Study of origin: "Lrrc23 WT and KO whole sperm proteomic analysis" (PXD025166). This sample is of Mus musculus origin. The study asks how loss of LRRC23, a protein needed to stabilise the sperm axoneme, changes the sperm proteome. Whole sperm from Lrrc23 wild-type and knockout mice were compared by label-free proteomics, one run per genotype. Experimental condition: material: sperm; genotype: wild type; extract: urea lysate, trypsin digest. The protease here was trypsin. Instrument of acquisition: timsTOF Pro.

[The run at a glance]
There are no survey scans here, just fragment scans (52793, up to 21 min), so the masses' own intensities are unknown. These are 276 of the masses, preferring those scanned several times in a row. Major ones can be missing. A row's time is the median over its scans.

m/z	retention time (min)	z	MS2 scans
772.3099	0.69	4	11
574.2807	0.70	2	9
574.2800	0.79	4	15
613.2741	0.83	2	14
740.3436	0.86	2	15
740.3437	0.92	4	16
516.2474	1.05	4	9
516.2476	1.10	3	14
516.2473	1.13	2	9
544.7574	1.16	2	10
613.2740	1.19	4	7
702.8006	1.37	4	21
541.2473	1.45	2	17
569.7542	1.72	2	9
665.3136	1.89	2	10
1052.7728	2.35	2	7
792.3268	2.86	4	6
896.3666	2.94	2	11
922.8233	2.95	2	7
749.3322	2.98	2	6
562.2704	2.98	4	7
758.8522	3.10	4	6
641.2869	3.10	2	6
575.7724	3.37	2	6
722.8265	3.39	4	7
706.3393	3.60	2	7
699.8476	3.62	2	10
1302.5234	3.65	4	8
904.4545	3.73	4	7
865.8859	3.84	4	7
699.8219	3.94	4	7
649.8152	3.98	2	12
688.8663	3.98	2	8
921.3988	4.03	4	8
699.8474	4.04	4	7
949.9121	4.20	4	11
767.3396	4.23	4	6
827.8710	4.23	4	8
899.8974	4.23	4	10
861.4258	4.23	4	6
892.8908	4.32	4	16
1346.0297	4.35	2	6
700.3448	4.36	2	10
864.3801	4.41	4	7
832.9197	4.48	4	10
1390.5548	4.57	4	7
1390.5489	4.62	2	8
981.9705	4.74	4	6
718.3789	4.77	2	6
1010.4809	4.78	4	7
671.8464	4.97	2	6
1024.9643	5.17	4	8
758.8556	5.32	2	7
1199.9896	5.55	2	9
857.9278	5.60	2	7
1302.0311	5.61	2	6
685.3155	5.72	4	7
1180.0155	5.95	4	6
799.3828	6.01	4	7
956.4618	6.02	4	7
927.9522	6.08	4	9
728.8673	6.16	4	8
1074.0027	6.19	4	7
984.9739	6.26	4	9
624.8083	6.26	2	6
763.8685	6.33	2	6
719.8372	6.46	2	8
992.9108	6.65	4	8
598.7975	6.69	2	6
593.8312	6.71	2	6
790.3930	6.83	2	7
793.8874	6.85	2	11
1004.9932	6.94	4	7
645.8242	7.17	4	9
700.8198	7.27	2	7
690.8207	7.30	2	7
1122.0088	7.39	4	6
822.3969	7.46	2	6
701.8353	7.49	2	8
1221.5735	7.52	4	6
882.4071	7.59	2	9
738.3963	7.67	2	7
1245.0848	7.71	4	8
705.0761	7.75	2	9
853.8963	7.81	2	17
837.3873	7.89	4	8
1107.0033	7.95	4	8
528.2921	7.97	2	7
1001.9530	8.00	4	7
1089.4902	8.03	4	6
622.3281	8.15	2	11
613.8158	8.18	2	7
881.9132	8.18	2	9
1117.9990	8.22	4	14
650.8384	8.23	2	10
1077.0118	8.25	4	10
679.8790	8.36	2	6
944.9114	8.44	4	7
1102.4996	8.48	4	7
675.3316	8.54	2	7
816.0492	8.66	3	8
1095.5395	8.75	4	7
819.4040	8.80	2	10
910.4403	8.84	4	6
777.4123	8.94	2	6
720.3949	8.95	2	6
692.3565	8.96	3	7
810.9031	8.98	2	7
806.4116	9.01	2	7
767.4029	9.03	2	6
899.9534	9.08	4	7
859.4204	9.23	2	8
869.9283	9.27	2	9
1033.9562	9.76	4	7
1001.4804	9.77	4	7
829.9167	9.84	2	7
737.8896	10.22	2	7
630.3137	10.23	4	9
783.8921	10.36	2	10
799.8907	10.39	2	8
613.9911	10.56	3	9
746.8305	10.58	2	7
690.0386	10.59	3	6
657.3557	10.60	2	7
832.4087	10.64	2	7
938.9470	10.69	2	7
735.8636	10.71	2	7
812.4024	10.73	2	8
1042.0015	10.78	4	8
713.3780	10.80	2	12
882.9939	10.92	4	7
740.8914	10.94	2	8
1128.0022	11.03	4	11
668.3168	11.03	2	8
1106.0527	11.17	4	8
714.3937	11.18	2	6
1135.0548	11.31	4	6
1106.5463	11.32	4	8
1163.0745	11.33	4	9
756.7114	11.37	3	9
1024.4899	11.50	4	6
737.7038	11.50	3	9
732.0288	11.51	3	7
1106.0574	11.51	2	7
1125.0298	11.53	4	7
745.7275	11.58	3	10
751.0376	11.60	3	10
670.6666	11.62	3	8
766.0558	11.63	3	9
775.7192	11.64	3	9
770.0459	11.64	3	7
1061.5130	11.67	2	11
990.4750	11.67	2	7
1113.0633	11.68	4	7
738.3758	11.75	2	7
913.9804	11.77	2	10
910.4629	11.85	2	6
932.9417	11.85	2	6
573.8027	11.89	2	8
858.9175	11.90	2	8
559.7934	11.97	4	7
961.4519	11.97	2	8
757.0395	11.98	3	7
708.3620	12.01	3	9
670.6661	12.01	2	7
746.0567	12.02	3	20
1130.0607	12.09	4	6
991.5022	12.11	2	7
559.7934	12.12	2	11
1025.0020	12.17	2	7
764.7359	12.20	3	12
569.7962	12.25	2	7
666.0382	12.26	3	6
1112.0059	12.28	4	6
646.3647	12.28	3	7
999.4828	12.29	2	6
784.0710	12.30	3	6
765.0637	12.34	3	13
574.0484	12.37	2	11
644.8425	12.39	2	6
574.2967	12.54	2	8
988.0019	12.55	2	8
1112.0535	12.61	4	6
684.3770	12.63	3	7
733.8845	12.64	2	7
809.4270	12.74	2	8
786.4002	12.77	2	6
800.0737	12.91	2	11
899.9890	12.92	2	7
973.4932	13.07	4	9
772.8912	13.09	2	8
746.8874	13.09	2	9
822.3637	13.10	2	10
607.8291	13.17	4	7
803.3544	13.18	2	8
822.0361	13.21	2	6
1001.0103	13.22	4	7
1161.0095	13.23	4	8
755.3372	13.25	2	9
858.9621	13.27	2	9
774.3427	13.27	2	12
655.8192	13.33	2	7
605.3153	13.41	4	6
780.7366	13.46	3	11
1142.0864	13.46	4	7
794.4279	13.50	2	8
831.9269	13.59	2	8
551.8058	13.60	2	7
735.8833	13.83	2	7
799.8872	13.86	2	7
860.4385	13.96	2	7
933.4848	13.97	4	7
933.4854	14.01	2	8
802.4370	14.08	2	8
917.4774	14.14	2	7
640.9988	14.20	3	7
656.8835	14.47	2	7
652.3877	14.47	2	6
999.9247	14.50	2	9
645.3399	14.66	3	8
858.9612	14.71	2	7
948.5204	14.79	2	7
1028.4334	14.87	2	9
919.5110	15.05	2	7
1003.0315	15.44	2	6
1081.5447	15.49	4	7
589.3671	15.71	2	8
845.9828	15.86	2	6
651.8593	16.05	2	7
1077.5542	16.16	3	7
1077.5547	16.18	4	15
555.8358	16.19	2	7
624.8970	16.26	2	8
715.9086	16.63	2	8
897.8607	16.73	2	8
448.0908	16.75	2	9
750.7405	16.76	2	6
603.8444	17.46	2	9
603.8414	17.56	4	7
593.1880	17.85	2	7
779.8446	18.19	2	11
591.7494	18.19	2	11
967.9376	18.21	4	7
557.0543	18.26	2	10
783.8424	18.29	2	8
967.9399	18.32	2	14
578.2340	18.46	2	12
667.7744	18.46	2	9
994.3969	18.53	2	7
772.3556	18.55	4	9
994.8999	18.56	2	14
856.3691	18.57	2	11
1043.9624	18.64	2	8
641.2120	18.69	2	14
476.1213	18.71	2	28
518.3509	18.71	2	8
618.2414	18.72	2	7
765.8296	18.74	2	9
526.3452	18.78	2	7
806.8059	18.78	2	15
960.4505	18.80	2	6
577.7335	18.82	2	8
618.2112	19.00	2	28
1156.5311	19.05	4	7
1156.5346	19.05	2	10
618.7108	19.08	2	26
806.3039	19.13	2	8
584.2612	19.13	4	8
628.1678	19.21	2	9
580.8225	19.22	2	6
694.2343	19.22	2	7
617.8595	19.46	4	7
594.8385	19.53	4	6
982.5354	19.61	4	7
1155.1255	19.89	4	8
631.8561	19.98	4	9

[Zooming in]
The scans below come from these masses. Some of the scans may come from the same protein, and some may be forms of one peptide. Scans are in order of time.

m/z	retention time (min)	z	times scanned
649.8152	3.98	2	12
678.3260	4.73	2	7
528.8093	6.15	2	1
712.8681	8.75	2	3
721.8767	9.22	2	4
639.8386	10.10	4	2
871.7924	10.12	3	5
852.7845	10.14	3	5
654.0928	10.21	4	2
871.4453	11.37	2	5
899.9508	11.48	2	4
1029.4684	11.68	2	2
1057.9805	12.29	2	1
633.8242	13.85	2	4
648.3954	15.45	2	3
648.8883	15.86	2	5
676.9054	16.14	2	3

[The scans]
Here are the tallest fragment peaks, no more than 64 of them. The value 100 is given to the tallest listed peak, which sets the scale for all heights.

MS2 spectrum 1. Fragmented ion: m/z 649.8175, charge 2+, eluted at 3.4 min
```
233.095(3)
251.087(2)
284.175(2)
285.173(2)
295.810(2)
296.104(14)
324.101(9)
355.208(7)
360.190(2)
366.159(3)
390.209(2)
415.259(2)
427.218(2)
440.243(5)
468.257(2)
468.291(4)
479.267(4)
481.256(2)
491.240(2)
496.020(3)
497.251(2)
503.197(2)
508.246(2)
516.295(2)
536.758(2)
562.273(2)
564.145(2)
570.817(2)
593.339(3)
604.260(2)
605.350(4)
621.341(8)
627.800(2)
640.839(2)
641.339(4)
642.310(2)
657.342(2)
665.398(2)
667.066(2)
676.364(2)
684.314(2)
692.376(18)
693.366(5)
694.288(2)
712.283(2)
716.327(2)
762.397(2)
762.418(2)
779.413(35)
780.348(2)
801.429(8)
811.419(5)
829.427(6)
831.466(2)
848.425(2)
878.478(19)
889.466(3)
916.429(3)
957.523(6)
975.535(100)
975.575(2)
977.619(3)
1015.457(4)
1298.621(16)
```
Labelled peaks: {"284.175": "y2", "296.104": "a2", "324.101": "b2", "355.208": "y3", "360.190": "YPV internal", "390.209": "y7^2", "468.291": "y4", "479.267": "y9-18^2", "508.246": "b9^2", "605.350": "y5", "692.376": "y6", "694.288": "b6", "762.397": "y7-17", "779.413": "y7", "878.478": "y8", "957.523": "y9-18", "975.535": "y9", "1015.457": "b9", "1298.621": "p"}
Assignment: C(cam)YPVSSHLAHK
Probability: 99%

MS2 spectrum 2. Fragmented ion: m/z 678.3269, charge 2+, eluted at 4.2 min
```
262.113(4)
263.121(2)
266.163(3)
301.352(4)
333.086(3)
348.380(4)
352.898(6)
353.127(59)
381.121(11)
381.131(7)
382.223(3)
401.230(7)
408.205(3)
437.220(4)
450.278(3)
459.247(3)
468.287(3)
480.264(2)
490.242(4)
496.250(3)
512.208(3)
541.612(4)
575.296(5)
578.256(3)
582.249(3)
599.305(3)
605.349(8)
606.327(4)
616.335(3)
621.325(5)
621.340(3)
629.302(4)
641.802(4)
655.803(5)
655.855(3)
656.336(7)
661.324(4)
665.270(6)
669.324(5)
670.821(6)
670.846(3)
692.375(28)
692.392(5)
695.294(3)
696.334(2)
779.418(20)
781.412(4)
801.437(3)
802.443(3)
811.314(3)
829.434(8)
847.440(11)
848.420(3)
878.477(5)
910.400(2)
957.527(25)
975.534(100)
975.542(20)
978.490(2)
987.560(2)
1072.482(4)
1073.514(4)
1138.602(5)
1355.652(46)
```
Compared with scan 1, this peptide measures about 57.02 Da heavier. The peaks in common include scan 1's y4, y5, y6, y7, y8 and y9. Shifted by that mass: scan 1's b2 to 381.121, b9 to 1072.482.
Labelled peaks: {"353.127": "a2", "381.121": "b2", "450.278": "y4-18", "459.247": "HLAH internal", "468.287": "y4", "605.349": "y5", "669.324": "p-18^2", "692.392": "y6", "779.418": "y7", "878.477": "y8", "957.527": "y9-18", "975.534": "y9", "1072.482": "b9", "1138.602": "y10", "1355.652": "p"}
Assignment: (cam)-C(cam)YPVSSHLAHK
Probability: 90%

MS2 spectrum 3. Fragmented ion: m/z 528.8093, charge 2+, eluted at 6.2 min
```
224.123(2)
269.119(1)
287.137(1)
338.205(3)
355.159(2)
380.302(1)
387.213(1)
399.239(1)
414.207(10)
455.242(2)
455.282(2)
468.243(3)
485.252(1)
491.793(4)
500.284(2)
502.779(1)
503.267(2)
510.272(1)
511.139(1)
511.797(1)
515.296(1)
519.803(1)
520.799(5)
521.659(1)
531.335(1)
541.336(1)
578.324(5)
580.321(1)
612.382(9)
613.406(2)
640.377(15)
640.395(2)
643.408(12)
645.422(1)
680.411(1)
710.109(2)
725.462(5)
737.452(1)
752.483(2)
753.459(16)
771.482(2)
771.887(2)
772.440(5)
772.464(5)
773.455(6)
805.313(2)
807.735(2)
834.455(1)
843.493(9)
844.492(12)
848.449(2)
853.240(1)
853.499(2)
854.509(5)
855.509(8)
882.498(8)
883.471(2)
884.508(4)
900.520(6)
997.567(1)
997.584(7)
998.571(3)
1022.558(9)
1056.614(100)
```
Labelled peaks: {"287.137": "y2-17", "399.239": "y3-18", "414.207": "b3", "510.272": "b4-17", "519.803": "p-18^2", "612.382": "a5", "640.377": "b5", "643.408": "y5", "725.462": "a6", "753.459": "b6", "772.464": "y6", "843.493": "y7", "854.509": "a7", "882.498": "b7", "1056.614": "p"}
Assignment: (cam)-RAELILER
Probability: 55%

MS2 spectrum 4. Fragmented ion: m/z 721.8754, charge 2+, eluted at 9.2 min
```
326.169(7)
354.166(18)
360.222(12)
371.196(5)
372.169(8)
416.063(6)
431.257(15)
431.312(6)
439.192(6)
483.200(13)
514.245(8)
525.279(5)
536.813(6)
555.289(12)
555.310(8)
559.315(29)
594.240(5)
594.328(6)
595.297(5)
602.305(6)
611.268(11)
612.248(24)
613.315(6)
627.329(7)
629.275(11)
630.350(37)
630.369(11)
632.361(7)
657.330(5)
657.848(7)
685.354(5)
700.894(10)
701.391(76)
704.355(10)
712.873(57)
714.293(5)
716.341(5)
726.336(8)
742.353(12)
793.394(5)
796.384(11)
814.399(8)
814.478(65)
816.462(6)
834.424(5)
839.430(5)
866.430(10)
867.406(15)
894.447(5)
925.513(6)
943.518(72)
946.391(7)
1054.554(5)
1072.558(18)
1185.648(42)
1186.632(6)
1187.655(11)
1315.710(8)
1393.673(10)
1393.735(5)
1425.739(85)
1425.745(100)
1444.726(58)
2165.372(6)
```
Labelled peaks: {"354.166": "b3-17", "360.222": "y3", "371.196": "b3", "431.257": "y4", "483.200": "b4-17", "559.315": "y5", "611.268": "b5-18", "612.248": "b5-17", "629.275": "b5", "630.350": "y6", "657.848": "y12^2", "701.391": "y7", "712.873": "p-18^2", "742.353": "b6", "796.384": "b7-17", "814.478": "y8", "866.430": "b8-18", "867.406": "b8-17", "925.513": "y9-18", "943.518": "y9", "1054.554": "y10-18", "1072.558": "y10", "1185.648": "y11"}
Assignment: QELEELAAQANVK
Probability: 99%

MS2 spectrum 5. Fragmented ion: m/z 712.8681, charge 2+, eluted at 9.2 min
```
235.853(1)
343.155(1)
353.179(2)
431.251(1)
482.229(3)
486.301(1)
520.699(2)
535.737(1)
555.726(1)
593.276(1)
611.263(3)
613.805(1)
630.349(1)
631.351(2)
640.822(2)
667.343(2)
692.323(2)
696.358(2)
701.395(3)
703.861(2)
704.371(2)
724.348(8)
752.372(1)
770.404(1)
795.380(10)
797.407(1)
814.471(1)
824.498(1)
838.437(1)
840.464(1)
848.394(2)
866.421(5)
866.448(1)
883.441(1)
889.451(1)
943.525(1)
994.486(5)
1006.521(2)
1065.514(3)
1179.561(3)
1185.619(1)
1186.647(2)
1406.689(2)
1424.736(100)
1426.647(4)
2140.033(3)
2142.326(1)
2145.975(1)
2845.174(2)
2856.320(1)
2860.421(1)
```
Compared with scan 4, the neutral mass is about 18.01 Da lighter. Shared peaks include that scan's y6, y7, y8 and y9. Shifted by that mass: that scan's b3 to 353.179, b5 to 611.263, b6 to 724.348.
Labelled peaks: {"353.179": "b3", "482.229": "b4", "611.263": "b5", "630.349": "y6", "701.395": "y7", "703.861": "p-18^2", "704.371": "p-17^2", "724.348": "b6", "795.380": "b7", "814.471": "y8", "866.421": "b8", "943.525": "y9", "994.486": "b9", "1065.514": "b10", "1179.561": "b11", "1424.736": "p"}
Assignment: QE(-h2o)LEELAAQANVK
Probability: 55%
Runners-up: QELE(-h2o)ELAAQANVK [30%]
The fragments leave the site open.

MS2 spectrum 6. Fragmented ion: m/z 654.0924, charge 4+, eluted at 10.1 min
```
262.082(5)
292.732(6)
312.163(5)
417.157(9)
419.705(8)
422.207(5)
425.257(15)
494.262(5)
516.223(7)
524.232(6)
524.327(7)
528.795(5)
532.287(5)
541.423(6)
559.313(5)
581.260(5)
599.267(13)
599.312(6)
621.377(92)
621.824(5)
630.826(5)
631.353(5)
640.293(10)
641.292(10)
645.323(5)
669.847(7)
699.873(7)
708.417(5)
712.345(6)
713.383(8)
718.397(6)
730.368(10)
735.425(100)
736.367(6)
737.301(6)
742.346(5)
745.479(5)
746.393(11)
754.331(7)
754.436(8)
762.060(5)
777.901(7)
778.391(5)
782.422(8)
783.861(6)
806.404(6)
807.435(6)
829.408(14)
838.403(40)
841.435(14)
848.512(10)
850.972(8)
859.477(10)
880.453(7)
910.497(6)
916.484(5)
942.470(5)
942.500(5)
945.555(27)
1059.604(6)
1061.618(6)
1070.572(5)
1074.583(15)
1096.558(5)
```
Labelled peaks: {"417.157": "EGET internal", "425.257": "y3", "516.223": "b5", "524.327": "y4", "599.267": "b6-18", "621.377": "y5", "712.345": "b7-18", "718.397": "y6-17", "730.368": "b7", "735.425": "y6", "762.060": "y20^3", "777.901": "b14^2", "841.435": "b8-17", "848.512": "y7", "942.500": "y16^2", "945.555": "y8", "1059.604": "y9"}
Assignment: LSEGETIKPVENAE(cam)NPLNPVIHR
Probability: 15%
Runners-up: LSEGETIKPVE(cam)NAENPLNPVIHR [15%]; LSEGETIK(cam)PVENAENPLNPVIHR [10%]
The fragments leave the site open.

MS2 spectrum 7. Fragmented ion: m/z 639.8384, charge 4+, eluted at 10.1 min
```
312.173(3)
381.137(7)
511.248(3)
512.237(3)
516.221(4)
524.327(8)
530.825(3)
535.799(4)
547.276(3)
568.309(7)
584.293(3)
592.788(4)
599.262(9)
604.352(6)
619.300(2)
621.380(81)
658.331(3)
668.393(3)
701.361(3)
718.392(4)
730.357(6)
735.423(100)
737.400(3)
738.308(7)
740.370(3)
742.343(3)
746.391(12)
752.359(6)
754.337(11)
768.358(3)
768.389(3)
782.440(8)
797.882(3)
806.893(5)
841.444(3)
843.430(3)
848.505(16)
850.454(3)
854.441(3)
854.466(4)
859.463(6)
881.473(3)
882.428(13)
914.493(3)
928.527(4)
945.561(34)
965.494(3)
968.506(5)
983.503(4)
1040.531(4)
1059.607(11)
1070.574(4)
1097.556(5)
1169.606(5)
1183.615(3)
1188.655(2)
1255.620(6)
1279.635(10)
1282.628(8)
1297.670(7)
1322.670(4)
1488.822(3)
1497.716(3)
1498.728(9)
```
Labelled peaks: {"312.173": "y2", "511.248": "PVENA internal", "516.221": "b5", "524.327": "y4", "599.262": "b6-18", "604.352": "y5-17", "621.380": "y5", "718.392": "y6-17", "730.357": "b7", "735.423": "y6", "740.370": "b14-18^2", "797.882": "b15-17^2", "841.444": "y15-17^2", "848.505": "y7", "928.527": "y8-17", "945.561": "y8", "1059.607": "y9", "1169.606": "y21-18^2", "1183.615": "b11", "1188.655": "y10", "1279.635": "b12-18", "1297.670": "b12", "1497.716": "b14"}
Assignment: LSEGETIKPVENAENPLNPVIHR
Probability: 99%

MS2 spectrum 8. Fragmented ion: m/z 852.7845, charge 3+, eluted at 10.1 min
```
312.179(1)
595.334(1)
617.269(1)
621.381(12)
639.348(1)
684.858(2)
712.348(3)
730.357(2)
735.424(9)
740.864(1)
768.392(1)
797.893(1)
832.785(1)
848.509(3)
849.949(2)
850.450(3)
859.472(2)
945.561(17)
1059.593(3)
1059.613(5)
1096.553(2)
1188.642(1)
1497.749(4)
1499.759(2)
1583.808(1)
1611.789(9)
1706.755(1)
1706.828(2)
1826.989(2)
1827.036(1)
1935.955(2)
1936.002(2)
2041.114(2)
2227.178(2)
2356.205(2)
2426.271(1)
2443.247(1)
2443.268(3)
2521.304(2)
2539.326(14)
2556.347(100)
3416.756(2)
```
The same neutral mass as scan 7, in a different charge state and at about the same time. The peaks in common include that scan's b7, y2, y5, y6, y7, y8, y9 and y10.
Labelled peaks: {"312.179": "y2", "617.269": "b6", "621.381": "y5", "684.858": "b13^2", "712.348": "b7-18", "730.357": "b7", "735.424": "y6", "740.864": "b14-17^2", "797.893": "b15-17^2", "848.509": "y7", "849.949": "y15^2", "850.450": "y15^2 iso1", "945.561": "y8", "1059.613": "y9", "1188.642": "y10", "1497.749": "b14", "1583.808": "y14-18", "1611.789": "b15", "1826.989": "y16", "1935.955": "b18", "2041.114": "y18", "2227.178": "y20", "2356.205": "y21", "2426.271": "y22-17", "2443.268": "y22", "2556.347": "p"}
Assignment: LSEGETIKPVENAENPLNPVIHR
Probability: 99%

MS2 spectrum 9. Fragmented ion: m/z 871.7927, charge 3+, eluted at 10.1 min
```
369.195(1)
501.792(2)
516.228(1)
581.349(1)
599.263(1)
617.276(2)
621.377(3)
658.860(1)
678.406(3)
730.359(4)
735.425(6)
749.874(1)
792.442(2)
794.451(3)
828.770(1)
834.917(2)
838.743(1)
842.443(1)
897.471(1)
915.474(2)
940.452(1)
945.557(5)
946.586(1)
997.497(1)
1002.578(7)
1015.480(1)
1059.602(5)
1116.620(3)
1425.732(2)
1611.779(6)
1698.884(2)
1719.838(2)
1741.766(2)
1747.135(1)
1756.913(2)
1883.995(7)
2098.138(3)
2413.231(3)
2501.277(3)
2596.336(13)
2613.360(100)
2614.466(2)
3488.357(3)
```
Relative to scan 8, this peptide measures about 57.02 Da heavier. Recurring here: that scan's b6, b7 and b15. Shifted by that mass: scan 8's y2 to 369.195, y5 to 678.406, y6 to 792.442, y8 to 1002.578, y9 to 1116.620.
Labelled peaks: {"369.195": "y2", "501.792": "y8^2", "516.228": "b5", "581.349": "y4", "599.263": "b6-18", "617.276": "b6", "658.860": "y11^2", "678.406": "y5", "730.359": "b7", "792.442": "y6", "1002.578": "y8", "1116.620": "y9", "1611.779": "b15", "1883.995": "y16", "2098.138": "y18", "2413.231": "y21", "2613.360": "p"}
Assignment: LSEGETIKPVENAENPLNPVIH(cam)R
Probability: 65%
Runners-up: LSEGETIK(cam)PVENAENPLNPVIHR [10%]
The fragments leave the site open.

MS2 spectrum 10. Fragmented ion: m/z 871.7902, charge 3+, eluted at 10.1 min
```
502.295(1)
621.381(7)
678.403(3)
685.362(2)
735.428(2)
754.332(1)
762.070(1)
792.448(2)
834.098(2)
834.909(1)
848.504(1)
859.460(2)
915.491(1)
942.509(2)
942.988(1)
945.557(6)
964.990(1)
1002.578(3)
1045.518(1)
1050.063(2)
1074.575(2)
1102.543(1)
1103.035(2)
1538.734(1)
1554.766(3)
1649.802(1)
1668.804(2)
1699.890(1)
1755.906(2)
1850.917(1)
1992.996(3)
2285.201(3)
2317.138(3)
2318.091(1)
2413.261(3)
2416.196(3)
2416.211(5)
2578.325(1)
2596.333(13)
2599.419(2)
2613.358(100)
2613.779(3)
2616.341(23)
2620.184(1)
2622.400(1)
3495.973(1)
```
Labelled peaks: {"621.381": "y5", "735.428": "y6", "762.070": "y20^3", "834.098": "y22^3", "834.909": "b15^2", "848.504": "y7", "942.509": "y16^2", "945.557": "y8", "1045.518": "b19^2", "1554.766": "b14", "1668.804": "b15", "1755.906": "y15", "1992.996": "b18", "2285.201": "b21-17", "2413.261": "y21", "2613.358": "p"}
Assignment: LSEGETIKPVENAE(cam)NPLNPVIHR
Probability: 15%
Runners-up: LSEGETIKPVE(cam)NAENPLNPVIHR [15%]
The fragments leave the site open.

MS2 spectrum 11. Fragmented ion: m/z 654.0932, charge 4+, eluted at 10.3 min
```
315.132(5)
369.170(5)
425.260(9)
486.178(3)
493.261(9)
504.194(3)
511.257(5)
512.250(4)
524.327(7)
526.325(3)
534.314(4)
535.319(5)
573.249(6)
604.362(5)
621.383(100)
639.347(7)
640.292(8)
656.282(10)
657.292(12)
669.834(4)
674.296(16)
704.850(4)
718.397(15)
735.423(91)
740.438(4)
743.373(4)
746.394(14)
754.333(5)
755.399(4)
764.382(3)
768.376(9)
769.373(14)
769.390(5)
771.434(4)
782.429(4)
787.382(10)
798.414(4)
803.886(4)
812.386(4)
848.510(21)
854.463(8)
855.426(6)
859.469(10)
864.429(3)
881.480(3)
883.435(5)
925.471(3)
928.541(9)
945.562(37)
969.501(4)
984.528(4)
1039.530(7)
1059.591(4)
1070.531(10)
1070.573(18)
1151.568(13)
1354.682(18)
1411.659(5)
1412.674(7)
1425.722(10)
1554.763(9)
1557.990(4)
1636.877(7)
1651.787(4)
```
Against scan 8, the neutral mass is about 57.01 Da heavier. Recurring here: that scan's y5, y6, y7, y8 and y9. Moved by the same mass: that scan's b6 to 674.296, b7 to 787.382, b14 to 1554.763.
Labelled peaks: {"315.132": "ENA internal", "425.260": "y3", "524.327": "y4", "573.249": "b5", "604.362": "y5-17", "621.383": "y5", "640.292": "PVENAE internal", "656.282": "b6-18", "674.296": "b6", "704.850": "b13-17^2", "718.397": "y6-17", "735.423": "y6", "743.373": "y13-17^2", "769.373": "b7-18", "787.382": "b7", "848.510": "y7", "883.435": "b16^2", "928.541": "y8-17", "945.562": "y8", "1059.591": "y9", "1354.682": "b12", "1425.722": "b13", "1554.763": "b14", "1651.787": "b15-17"}
Assignment: (cam)-LSEGETIKPVENAENPLNPVIHR
Probability: 70%

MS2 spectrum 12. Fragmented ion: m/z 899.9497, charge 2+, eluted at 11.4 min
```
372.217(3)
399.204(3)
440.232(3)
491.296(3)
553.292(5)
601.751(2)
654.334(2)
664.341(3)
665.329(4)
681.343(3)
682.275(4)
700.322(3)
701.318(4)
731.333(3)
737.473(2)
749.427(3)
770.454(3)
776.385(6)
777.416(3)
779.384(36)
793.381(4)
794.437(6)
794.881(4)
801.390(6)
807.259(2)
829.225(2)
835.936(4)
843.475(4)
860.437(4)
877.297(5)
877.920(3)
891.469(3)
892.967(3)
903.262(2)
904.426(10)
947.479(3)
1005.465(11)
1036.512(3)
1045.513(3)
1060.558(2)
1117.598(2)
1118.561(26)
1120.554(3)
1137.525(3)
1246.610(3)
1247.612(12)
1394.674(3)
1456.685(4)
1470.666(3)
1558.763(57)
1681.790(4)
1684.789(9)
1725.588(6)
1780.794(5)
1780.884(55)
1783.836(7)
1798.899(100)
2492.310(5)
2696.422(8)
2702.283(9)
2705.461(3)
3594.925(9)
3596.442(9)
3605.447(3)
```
Labelled peaks: {"553.292": "b5", "664.341": "b6-17", "681.343": "b6", "777.416": "b7-17", "779.384": "y13^2", "794.437": "b7", "835.936": "y14^2", "904.426": "y7", "1005.465": "y8", "1118.561": "y9", "1246.610": "y10", "1798.899": "p"}
Assignment: QLPDVQLTE(cam)EEEAIK
Probability: 10%
Runners-up: QLPDVQLTEE(cam)EEAIK [10%]; QLPDVQLTEEE(cam)EAIK [10%]; QLPDVQLTEEEE(cam)AIK [5%]
The fragments leave the site open.

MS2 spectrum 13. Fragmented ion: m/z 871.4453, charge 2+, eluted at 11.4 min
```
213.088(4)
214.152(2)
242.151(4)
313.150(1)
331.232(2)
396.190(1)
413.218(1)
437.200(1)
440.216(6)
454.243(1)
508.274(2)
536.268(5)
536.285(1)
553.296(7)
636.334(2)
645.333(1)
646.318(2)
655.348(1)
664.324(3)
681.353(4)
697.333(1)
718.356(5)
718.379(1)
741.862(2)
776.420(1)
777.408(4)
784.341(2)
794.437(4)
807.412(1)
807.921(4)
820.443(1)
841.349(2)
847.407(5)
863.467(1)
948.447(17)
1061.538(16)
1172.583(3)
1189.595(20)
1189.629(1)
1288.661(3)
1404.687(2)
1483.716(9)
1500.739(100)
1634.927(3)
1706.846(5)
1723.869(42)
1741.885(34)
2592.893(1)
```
Labelled peaks: {"213.088": "PD internal", "214.152": "a2", "242.151": "b2", "331.232": "y3", "437.200": "b4-17", "536.268": "b5-17", "553.296": "b5", "664.324": "b6-17", "681.353": "b6", "718.356": "y6", "741.862": "y13-18^2", "776.420": "b7-18", "777.408": "b7-17", "794.437": "b7", "807.412": "y14^2", "847.407": "y7", "948.447": "y8", "1061.538": "y9", "1172.583": "y10-17", "1189.595": "y10", "1288.661": "y11", "1483.716": "y13-17", "1500.739": "y13", "1741.885": "p"}
Assignment: QLPDVQLTEEEEAIK
Probability: 99%

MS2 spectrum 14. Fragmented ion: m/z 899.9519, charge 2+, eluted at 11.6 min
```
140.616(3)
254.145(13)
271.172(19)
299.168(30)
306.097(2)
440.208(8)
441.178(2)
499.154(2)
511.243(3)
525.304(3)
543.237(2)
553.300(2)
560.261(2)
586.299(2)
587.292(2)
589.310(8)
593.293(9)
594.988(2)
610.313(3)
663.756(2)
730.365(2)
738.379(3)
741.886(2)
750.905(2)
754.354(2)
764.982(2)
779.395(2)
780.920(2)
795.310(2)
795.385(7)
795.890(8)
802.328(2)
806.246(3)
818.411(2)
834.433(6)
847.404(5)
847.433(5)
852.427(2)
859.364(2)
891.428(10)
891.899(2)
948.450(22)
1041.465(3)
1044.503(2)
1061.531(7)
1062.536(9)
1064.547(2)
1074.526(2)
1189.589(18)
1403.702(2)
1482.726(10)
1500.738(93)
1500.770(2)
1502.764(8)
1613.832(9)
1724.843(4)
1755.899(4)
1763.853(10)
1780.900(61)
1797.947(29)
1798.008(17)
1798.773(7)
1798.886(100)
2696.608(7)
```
Compared with scan 13, the neutral mass is about 57.01 Da heavier. The peaks in common include that scan's y7, y8, y9, y10 and y13. Shifted by that mass: scan 13's b2 to 299.168, b5 to 610.313, b6 to 738.379.
Labelled peaks: {"271.172": "a2", "299.168": "b2", "511.243": "b4", "553.300": "PDVQL internal", "586.299": "y10-18^2", "589.310": "y5", "593.293": "b5-17", "610.313": "b5", "738.379": "b6", "834.433": "b7-17", "847.404": "y7", "891.428": "p-17^2", "948.450": "y8", "1044.503": "y9-17", "1061.531": "y9", "1062.536": "y9 iso1", "1064.547": "b9-17", "1189.589": "y10", "1403.702": "y12", "1482.726": "y13-18", "1500.738": "y13", "1613.832": "y14"}
Assignment: (cam)-QLPDVQLTEEEEAIK
Probability: 90%

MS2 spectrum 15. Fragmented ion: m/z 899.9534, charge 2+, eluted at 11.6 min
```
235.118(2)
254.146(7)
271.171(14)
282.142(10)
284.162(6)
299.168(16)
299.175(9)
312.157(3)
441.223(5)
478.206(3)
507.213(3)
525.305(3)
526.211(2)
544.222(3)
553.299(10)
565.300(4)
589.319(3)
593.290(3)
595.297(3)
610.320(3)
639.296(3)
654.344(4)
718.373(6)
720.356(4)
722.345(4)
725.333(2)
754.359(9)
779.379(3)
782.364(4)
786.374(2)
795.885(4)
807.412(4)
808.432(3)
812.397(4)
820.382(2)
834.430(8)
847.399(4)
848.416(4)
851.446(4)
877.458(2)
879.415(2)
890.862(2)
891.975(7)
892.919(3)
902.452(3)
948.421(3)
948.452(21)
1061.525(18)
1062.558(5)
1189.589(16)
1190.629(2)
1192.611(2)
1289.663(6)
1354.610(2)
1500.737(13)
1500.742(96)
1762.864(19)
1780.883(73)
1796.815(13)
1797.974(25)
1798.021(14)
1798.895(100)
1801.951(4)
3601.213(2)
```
Same precursor as scan 14 and at about the same time. The peaks in common include scan 14's b2, b5, y5, y7, y8, y9, y10 and y13.
Labelled peaks: {"271.171": "a2", "282.142": "b2-17", "299.168": "b2", "553.299": "PDVQL internal", "589.319": "y5", "593.290": "b5-17", "595.297": "y10^2", "610.320": "b5", "654.344": "PDVQLT internal", "718.373": "y6", "720.356": "b6-18", "807.412": "y14^2", "834.430": "b7-17", "847.399": "y7", "851.446": "b7", "948.452": "y8", "1061.525": "y9", "1189.589": "y10", "1500.742": "y13", "1798.895": "p"}
Assignment: (cam)-QLPDVQLTEEEEAIK
Probability: 90%

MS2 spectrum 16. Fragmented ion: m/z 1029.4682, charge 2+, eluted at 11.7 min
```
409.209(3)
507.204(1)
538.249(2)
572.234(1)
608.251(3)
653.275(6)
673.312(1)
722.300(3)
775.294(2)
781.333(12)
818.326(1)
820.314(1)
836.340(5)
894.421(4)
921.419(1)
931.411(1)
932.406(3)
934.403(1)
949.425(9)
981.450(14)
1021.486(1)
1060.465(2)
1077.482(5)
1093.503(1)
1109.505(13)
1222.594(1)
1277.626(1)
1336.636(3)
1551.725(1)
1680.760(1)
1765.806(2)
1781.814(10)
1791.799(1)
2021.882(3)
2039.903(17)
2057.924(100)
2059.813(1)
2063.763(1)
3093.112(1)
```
Labelled peaks: {"409.209": "y3", "507.204": "b4", "538.249": "y4", "608.251": "b5", "653.275": "y5", "722.300": "b6", "781.333": "y6", "818.326": "b7-18", "836.340": "b7", "894.421": "y7", "931.411": "b8-18", "932.406": "b8-17", "949.425": "b8", "981.450": "y8", "1060.465": "b9-17", "1077.482": "b9", "1109.505": "y9", "1222.594": "y10", "1336.636": "y11", "1551.725": "y13", "1680.760": "y14", "1781.814": "y15", "2057.924": "p"}
Assignment: FETETNNIQSIQDEFDK
Probability: 99%

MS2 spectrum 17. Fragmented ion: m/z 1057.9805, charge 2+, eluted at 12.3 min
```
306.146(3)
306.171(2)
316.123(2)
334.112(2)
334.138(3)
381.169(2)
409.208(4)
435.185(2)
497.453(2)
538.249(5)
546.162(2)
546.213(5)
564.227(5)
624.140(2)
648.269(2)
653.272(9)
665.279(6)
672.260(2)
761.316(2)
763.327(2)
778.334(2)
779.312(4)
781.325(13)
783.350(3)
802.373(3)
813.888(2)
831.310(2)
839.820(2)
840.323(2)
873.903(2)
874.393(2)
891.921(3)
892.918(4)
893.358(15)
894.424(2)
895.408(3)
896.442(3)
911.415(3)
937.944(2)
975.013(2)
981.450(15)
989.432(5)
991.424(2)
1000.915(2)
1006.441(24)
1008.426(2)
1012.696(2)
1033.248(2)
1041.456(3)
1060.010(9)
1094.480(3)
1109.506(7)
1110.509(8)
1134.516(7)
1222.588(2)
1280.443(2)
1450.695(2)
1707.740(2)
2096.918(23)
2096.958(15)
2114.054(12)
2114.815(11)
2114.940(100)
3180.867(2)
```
Against scan 16, the neutral mass is about 57.02 Da heavier. Recurring here: scan 16's y3, y4, y5, y6, y7, y8, y9 and y10. Moved by the same mass: scan 16's b4 to 564.227, b5 to 665.279, b6 to 779.312, b7 to 893.358, b8 to 1006.441.
Labelled peaks: {"306.146": "a2", "334.138": "b2", "409.208": "y3", "435.185": "b3", "538.249": "y4", "546.213": "b4-18", "564.227": "b4", "653.272": "y5", "665.279": "b5", "761.316": "b6-18", "763.327": "y6-18", "779.312": "b6", "781.325": "y6", "893.358": "b7", "894.424": "y7", "981.450": "y8", "989.432": "b8-17", "1006.441": "b8", "1109.506": "y9", "1110.509": "y9 iso1", "1134.516": "b9", "1222.588": "y10", "1450.695": "y12", "2114.940": "p"}
Assignment: (cam)-FETETNNIQSIQDEFDK
Probability: 70%

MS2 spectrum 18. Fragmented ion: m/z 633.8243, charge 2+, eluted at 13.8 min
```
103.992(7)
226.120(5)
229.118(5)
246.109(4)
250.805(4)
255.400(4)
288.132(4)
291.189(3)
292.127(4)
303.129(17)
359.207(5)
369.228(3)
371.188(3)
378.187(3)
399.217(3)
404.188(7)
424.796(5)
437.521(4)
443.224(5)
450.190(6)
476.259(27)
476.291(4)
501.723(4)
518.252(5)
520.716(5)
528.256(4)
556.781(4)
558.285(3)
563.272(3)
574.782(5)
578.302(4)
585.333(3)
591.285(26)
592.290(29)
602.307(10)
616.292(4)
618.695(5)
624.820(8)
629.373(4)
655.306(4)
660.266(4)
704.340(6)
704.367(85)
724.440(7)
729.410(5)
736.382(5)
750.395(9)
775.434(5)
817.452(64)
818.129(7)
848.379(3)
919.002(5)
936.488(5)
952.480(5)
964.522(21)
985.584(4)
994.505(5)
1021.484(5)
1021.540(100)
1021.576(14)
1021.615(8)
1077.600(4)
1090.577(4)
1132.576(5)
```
Labelled peaks: {"229.118": "LD internal", "246.109": "b2", "303.129": "b3", "450.190": "b4", "476.259": "y4", "563.272": "b5", "591.285": "y5", "624.820": "p-18^2", "704.367": "y6", "817.452": "y7", "964.522": "y8", "1021.540": "y9"}
Assignment: (cam)-STGFILDGFPR
Probability: 70%

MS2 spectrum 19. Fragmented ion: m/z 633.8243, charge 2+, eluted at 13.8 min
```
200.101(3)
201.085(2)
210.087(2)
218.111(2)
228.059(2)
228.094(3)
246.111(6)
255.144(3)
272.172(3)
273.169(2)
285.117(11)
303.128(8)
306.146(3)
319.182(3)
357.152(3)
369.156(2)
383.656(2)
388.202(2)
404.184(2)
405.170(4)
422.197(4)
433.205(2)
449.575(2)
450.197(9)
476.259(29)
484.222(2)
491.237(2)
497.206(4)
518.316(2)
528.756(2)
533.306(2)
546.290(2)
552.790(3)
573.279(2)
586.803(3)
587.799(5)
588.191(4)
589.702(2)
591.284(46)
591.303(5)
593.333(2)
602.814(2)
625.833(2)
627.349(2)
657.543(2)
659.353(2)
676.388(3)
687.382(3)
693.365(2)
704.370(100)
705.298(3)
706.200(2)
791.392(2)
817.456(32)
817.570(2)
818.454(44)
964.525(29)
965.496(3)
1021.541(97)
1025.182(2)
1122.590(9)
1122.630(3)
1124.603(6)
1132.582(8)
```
Labelled peaks: {"218.111": "a2", "228.094": "b2-18", "246.111": "b2", "255.144": "y2-17", "272.172": "y2", "285.117": "b3-18", "303.128": "b3", "306.146": "TGF internal", "433.205": "LDGF internal", "450.197": "b4", "476.259": "y4", "552.790": "y10-18^2", "573.279": "y5-18", "591.284": "y5", "704.370": "y6", "791.392": "b7", "817.456": "y7", "964.525": "y8", "1021.541": "y9", "1122.590": "y10"}
Assignment: (cam)-STGFILDGFPR
Probability: 85%

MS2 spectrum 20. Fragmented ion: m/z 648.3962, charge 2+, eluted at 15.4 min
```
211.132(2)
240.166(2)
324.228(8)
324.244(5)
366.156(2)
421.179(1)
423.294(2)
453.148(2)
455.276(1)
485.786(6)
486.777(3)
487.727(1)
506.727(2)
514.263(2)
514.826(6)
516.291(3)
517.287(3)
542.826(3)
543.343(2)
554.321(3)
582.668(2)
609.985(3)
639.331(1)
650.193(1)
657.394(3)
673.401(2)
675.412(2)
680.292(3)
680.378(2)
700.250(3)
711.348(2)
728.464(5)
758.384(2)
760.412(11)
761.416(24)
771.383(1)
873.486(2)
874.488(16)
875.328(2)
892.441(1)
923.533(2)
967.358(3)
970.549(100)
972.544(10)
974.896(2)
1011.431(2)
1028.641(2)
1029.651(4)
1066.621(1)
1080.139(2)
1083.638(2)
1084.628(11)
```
Labelled peaks: {"324.228": "LIP internal", "423.294": "b4", "485.786": "y9^2", "516.291": "y5", "760.412": "y7", "873.486": "y8", "970.549": "y9", "1066.621": "y10-17", "1083.638": "y10"}
Assignment: VLIPIIMVNGAR
Probability: 90%

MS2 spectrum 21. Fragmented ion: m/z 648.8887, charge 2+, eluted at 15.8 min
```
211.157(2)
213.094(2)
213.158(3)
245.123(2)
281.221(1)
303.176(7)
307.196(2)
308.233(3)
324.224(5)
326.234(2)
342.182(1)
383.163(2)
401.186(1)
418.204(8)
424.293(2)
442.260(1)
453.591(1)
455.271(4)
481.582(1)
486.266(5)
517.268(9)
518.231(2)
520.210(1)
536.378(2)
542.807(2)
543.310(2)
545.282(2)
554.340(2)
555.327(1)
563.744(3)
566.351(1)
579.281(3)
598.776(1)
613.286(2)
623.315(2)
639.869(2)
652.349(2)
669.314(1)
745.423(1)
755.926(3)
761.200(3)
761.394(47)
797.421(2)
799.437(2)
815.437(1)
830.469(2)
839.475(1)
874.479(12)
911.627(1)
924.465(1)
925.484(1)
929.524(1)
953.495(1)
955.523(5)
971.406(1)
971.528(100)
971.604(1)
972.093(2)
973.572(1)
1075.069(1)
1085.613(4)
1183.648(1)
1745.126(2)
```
Compared with scan 20, this peptide measures about 0.98 Da heavier. Shifted by that mass, divided by the ion's charge: scan 20's y5 to 517.268, y7 to 761.394, y8 to 874.479, y9 to 971.528, y9^2 to 486.266.
Labelled peaks: {"213.158": "b2", "303.176": "y3", "308.233": "b3-18", "324.224": "LIP internal", "418.204": "y4", "486.266": "y9^2", "517.268": "y5", "536.378": "b5", "542.807": "y10^2", "543.310": "y10^2 iso1", "639.869": "p-18^2", "761.394": "y7", "874.479": "y8", "971.528": "y9"}
Assignment: VLIPIIMVN(deam)GAR
Probability: 99%

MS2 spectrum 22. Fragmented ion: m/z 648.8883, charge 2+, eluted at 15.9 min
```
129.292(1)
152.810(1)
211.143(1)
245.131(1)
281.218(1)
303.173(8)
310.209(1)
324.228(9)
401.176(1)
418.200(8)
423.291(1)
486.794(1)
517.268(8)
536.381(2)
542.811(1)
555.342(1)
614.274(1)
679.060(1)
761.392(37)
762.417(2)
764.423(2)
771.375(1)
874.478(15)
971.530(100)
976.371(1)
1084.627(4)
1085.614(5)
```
Same precursor as scan 21 and at about the same time. The peaks in common include scan 21's b5, y3, y4, y5, y7, y8, y9 and y10^2.
Labelled peaks: {"211.143": "IP internal", "245.131": "IM internal", "303.173": "y3", "324.228": "LIP internal", "401.176": "y4-17", "418.200": "y4", "423.291": "b4", "517.268": "y5", "536.381": "b5", "542.811": "y10^2", "761.392": "y7", "874.478": "y8", "971.530": "y9", "1084.627": "y10"}
Assignment: VLIPIIMVN(deam)GAR
Probability: 98%

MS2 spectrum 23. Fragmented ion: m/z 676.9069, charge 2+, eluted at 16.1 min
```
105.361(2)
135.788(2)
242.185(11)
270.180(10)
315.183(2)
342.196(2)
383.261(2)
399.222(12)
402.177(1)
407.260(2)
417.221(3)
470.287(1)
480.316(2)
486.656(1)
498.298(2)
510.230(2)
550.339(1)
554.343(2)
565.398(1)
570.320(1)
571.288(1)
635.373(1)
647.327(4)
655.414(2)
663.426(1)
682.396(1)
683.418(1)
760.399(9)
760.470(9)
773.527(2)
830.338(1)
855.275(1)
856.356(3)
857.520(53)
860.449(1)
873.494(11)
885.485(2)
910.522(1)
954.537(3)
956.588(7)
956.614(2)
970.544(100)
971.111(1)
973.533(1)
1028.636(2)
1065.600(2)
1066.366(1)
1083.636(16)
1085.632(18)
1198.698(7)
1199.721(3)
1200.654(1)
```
Against scan 20, the neutral mass is about 57.02 Da heavier. Recurring here: that scan's y7, y8, y9 and y10. Shifted by that mass: that scan's b4 to 480.316.
Labelled peaks: {"242.185": "a2", "270.180": "b2", "383.261": "b3", "402.177": "MVNG internal", "417.221": "y4", "480.316": "b4", "647.327": "y6", "760.399": "y7", "873.494": "y8", "970.544": "y9", "1083.636": "y10"}
Assignment: (cam)-VLIPIIMVNGAR
Probability: 70%

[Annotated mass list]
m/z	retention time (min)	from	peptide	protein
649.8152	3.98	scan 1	C(cam)YPVSSHLAHK	Ak9
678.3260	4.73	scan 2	(cam)-C(cam)YPVSSHLAHK	Ak9
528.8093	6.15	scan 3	(cam)-RAELILER (uncertain)	Ak9, if the peptide is right
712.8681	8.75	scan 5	QE(-h2o)LEELAAQANVK (site uncertain)	Ak9
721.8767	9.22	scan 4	QELEELAAQANVK	Ak9
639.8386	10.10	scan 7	LSEGETIKPVENAENPLNPVIHR	Ak9
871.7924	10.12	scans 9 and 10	LSEGETIKPVENAENPLNPVIH(cam)R (uncertain)	Ak9, if the peptide is right
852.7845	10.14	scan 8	LSEGETIKPVENAENPLNPVIHR	Ak9
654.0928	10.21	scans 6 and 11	(cam)-LSEGETIKPVENAENPLNPVIHR (uncertain)	Ak9, if the peptide is right
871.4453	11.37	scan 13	QLPDVQLTEEEEAIK	Ak9
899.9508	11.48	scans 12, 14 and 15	(cam)-QLPDVQLTEEEEAIK	Ak9
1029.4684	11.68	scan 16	FETETNNIQSIQDEFDK	Ak9
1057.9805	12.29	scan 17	(cam)-FETETNNIQSIQDEFDK (uncertain)	Ak9, if the peptide is right
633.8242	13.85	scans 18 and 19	(cam)-STGFILDGFPR	Ak9
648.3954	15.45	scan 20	VLIPIIMVNGAR	Ak9
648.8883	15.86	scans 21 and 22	VLIPIIMVN(deam)GAR	Ak9
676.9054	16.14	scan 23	(cam)-VLIPIIMVNGAR (uncertain)	Ak9, if the peptide is right

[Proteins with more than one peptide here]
- Scans 1, 2, 4, 5, 7, 8, 13, 14, 15, 16, 19, 20, 21 and 22: 7 peptides of Adenylate kinase 9 (Ak9, G3UYQ4). These scans cover residues 1038-1050, 1059-1073, 1102-1112, 1254-1282, 1309-1319 and 1339-1361 of its 1894 residues. Scans 3, 6, 9, 10, 11, 12, 17, 18 and 23 may belong here too.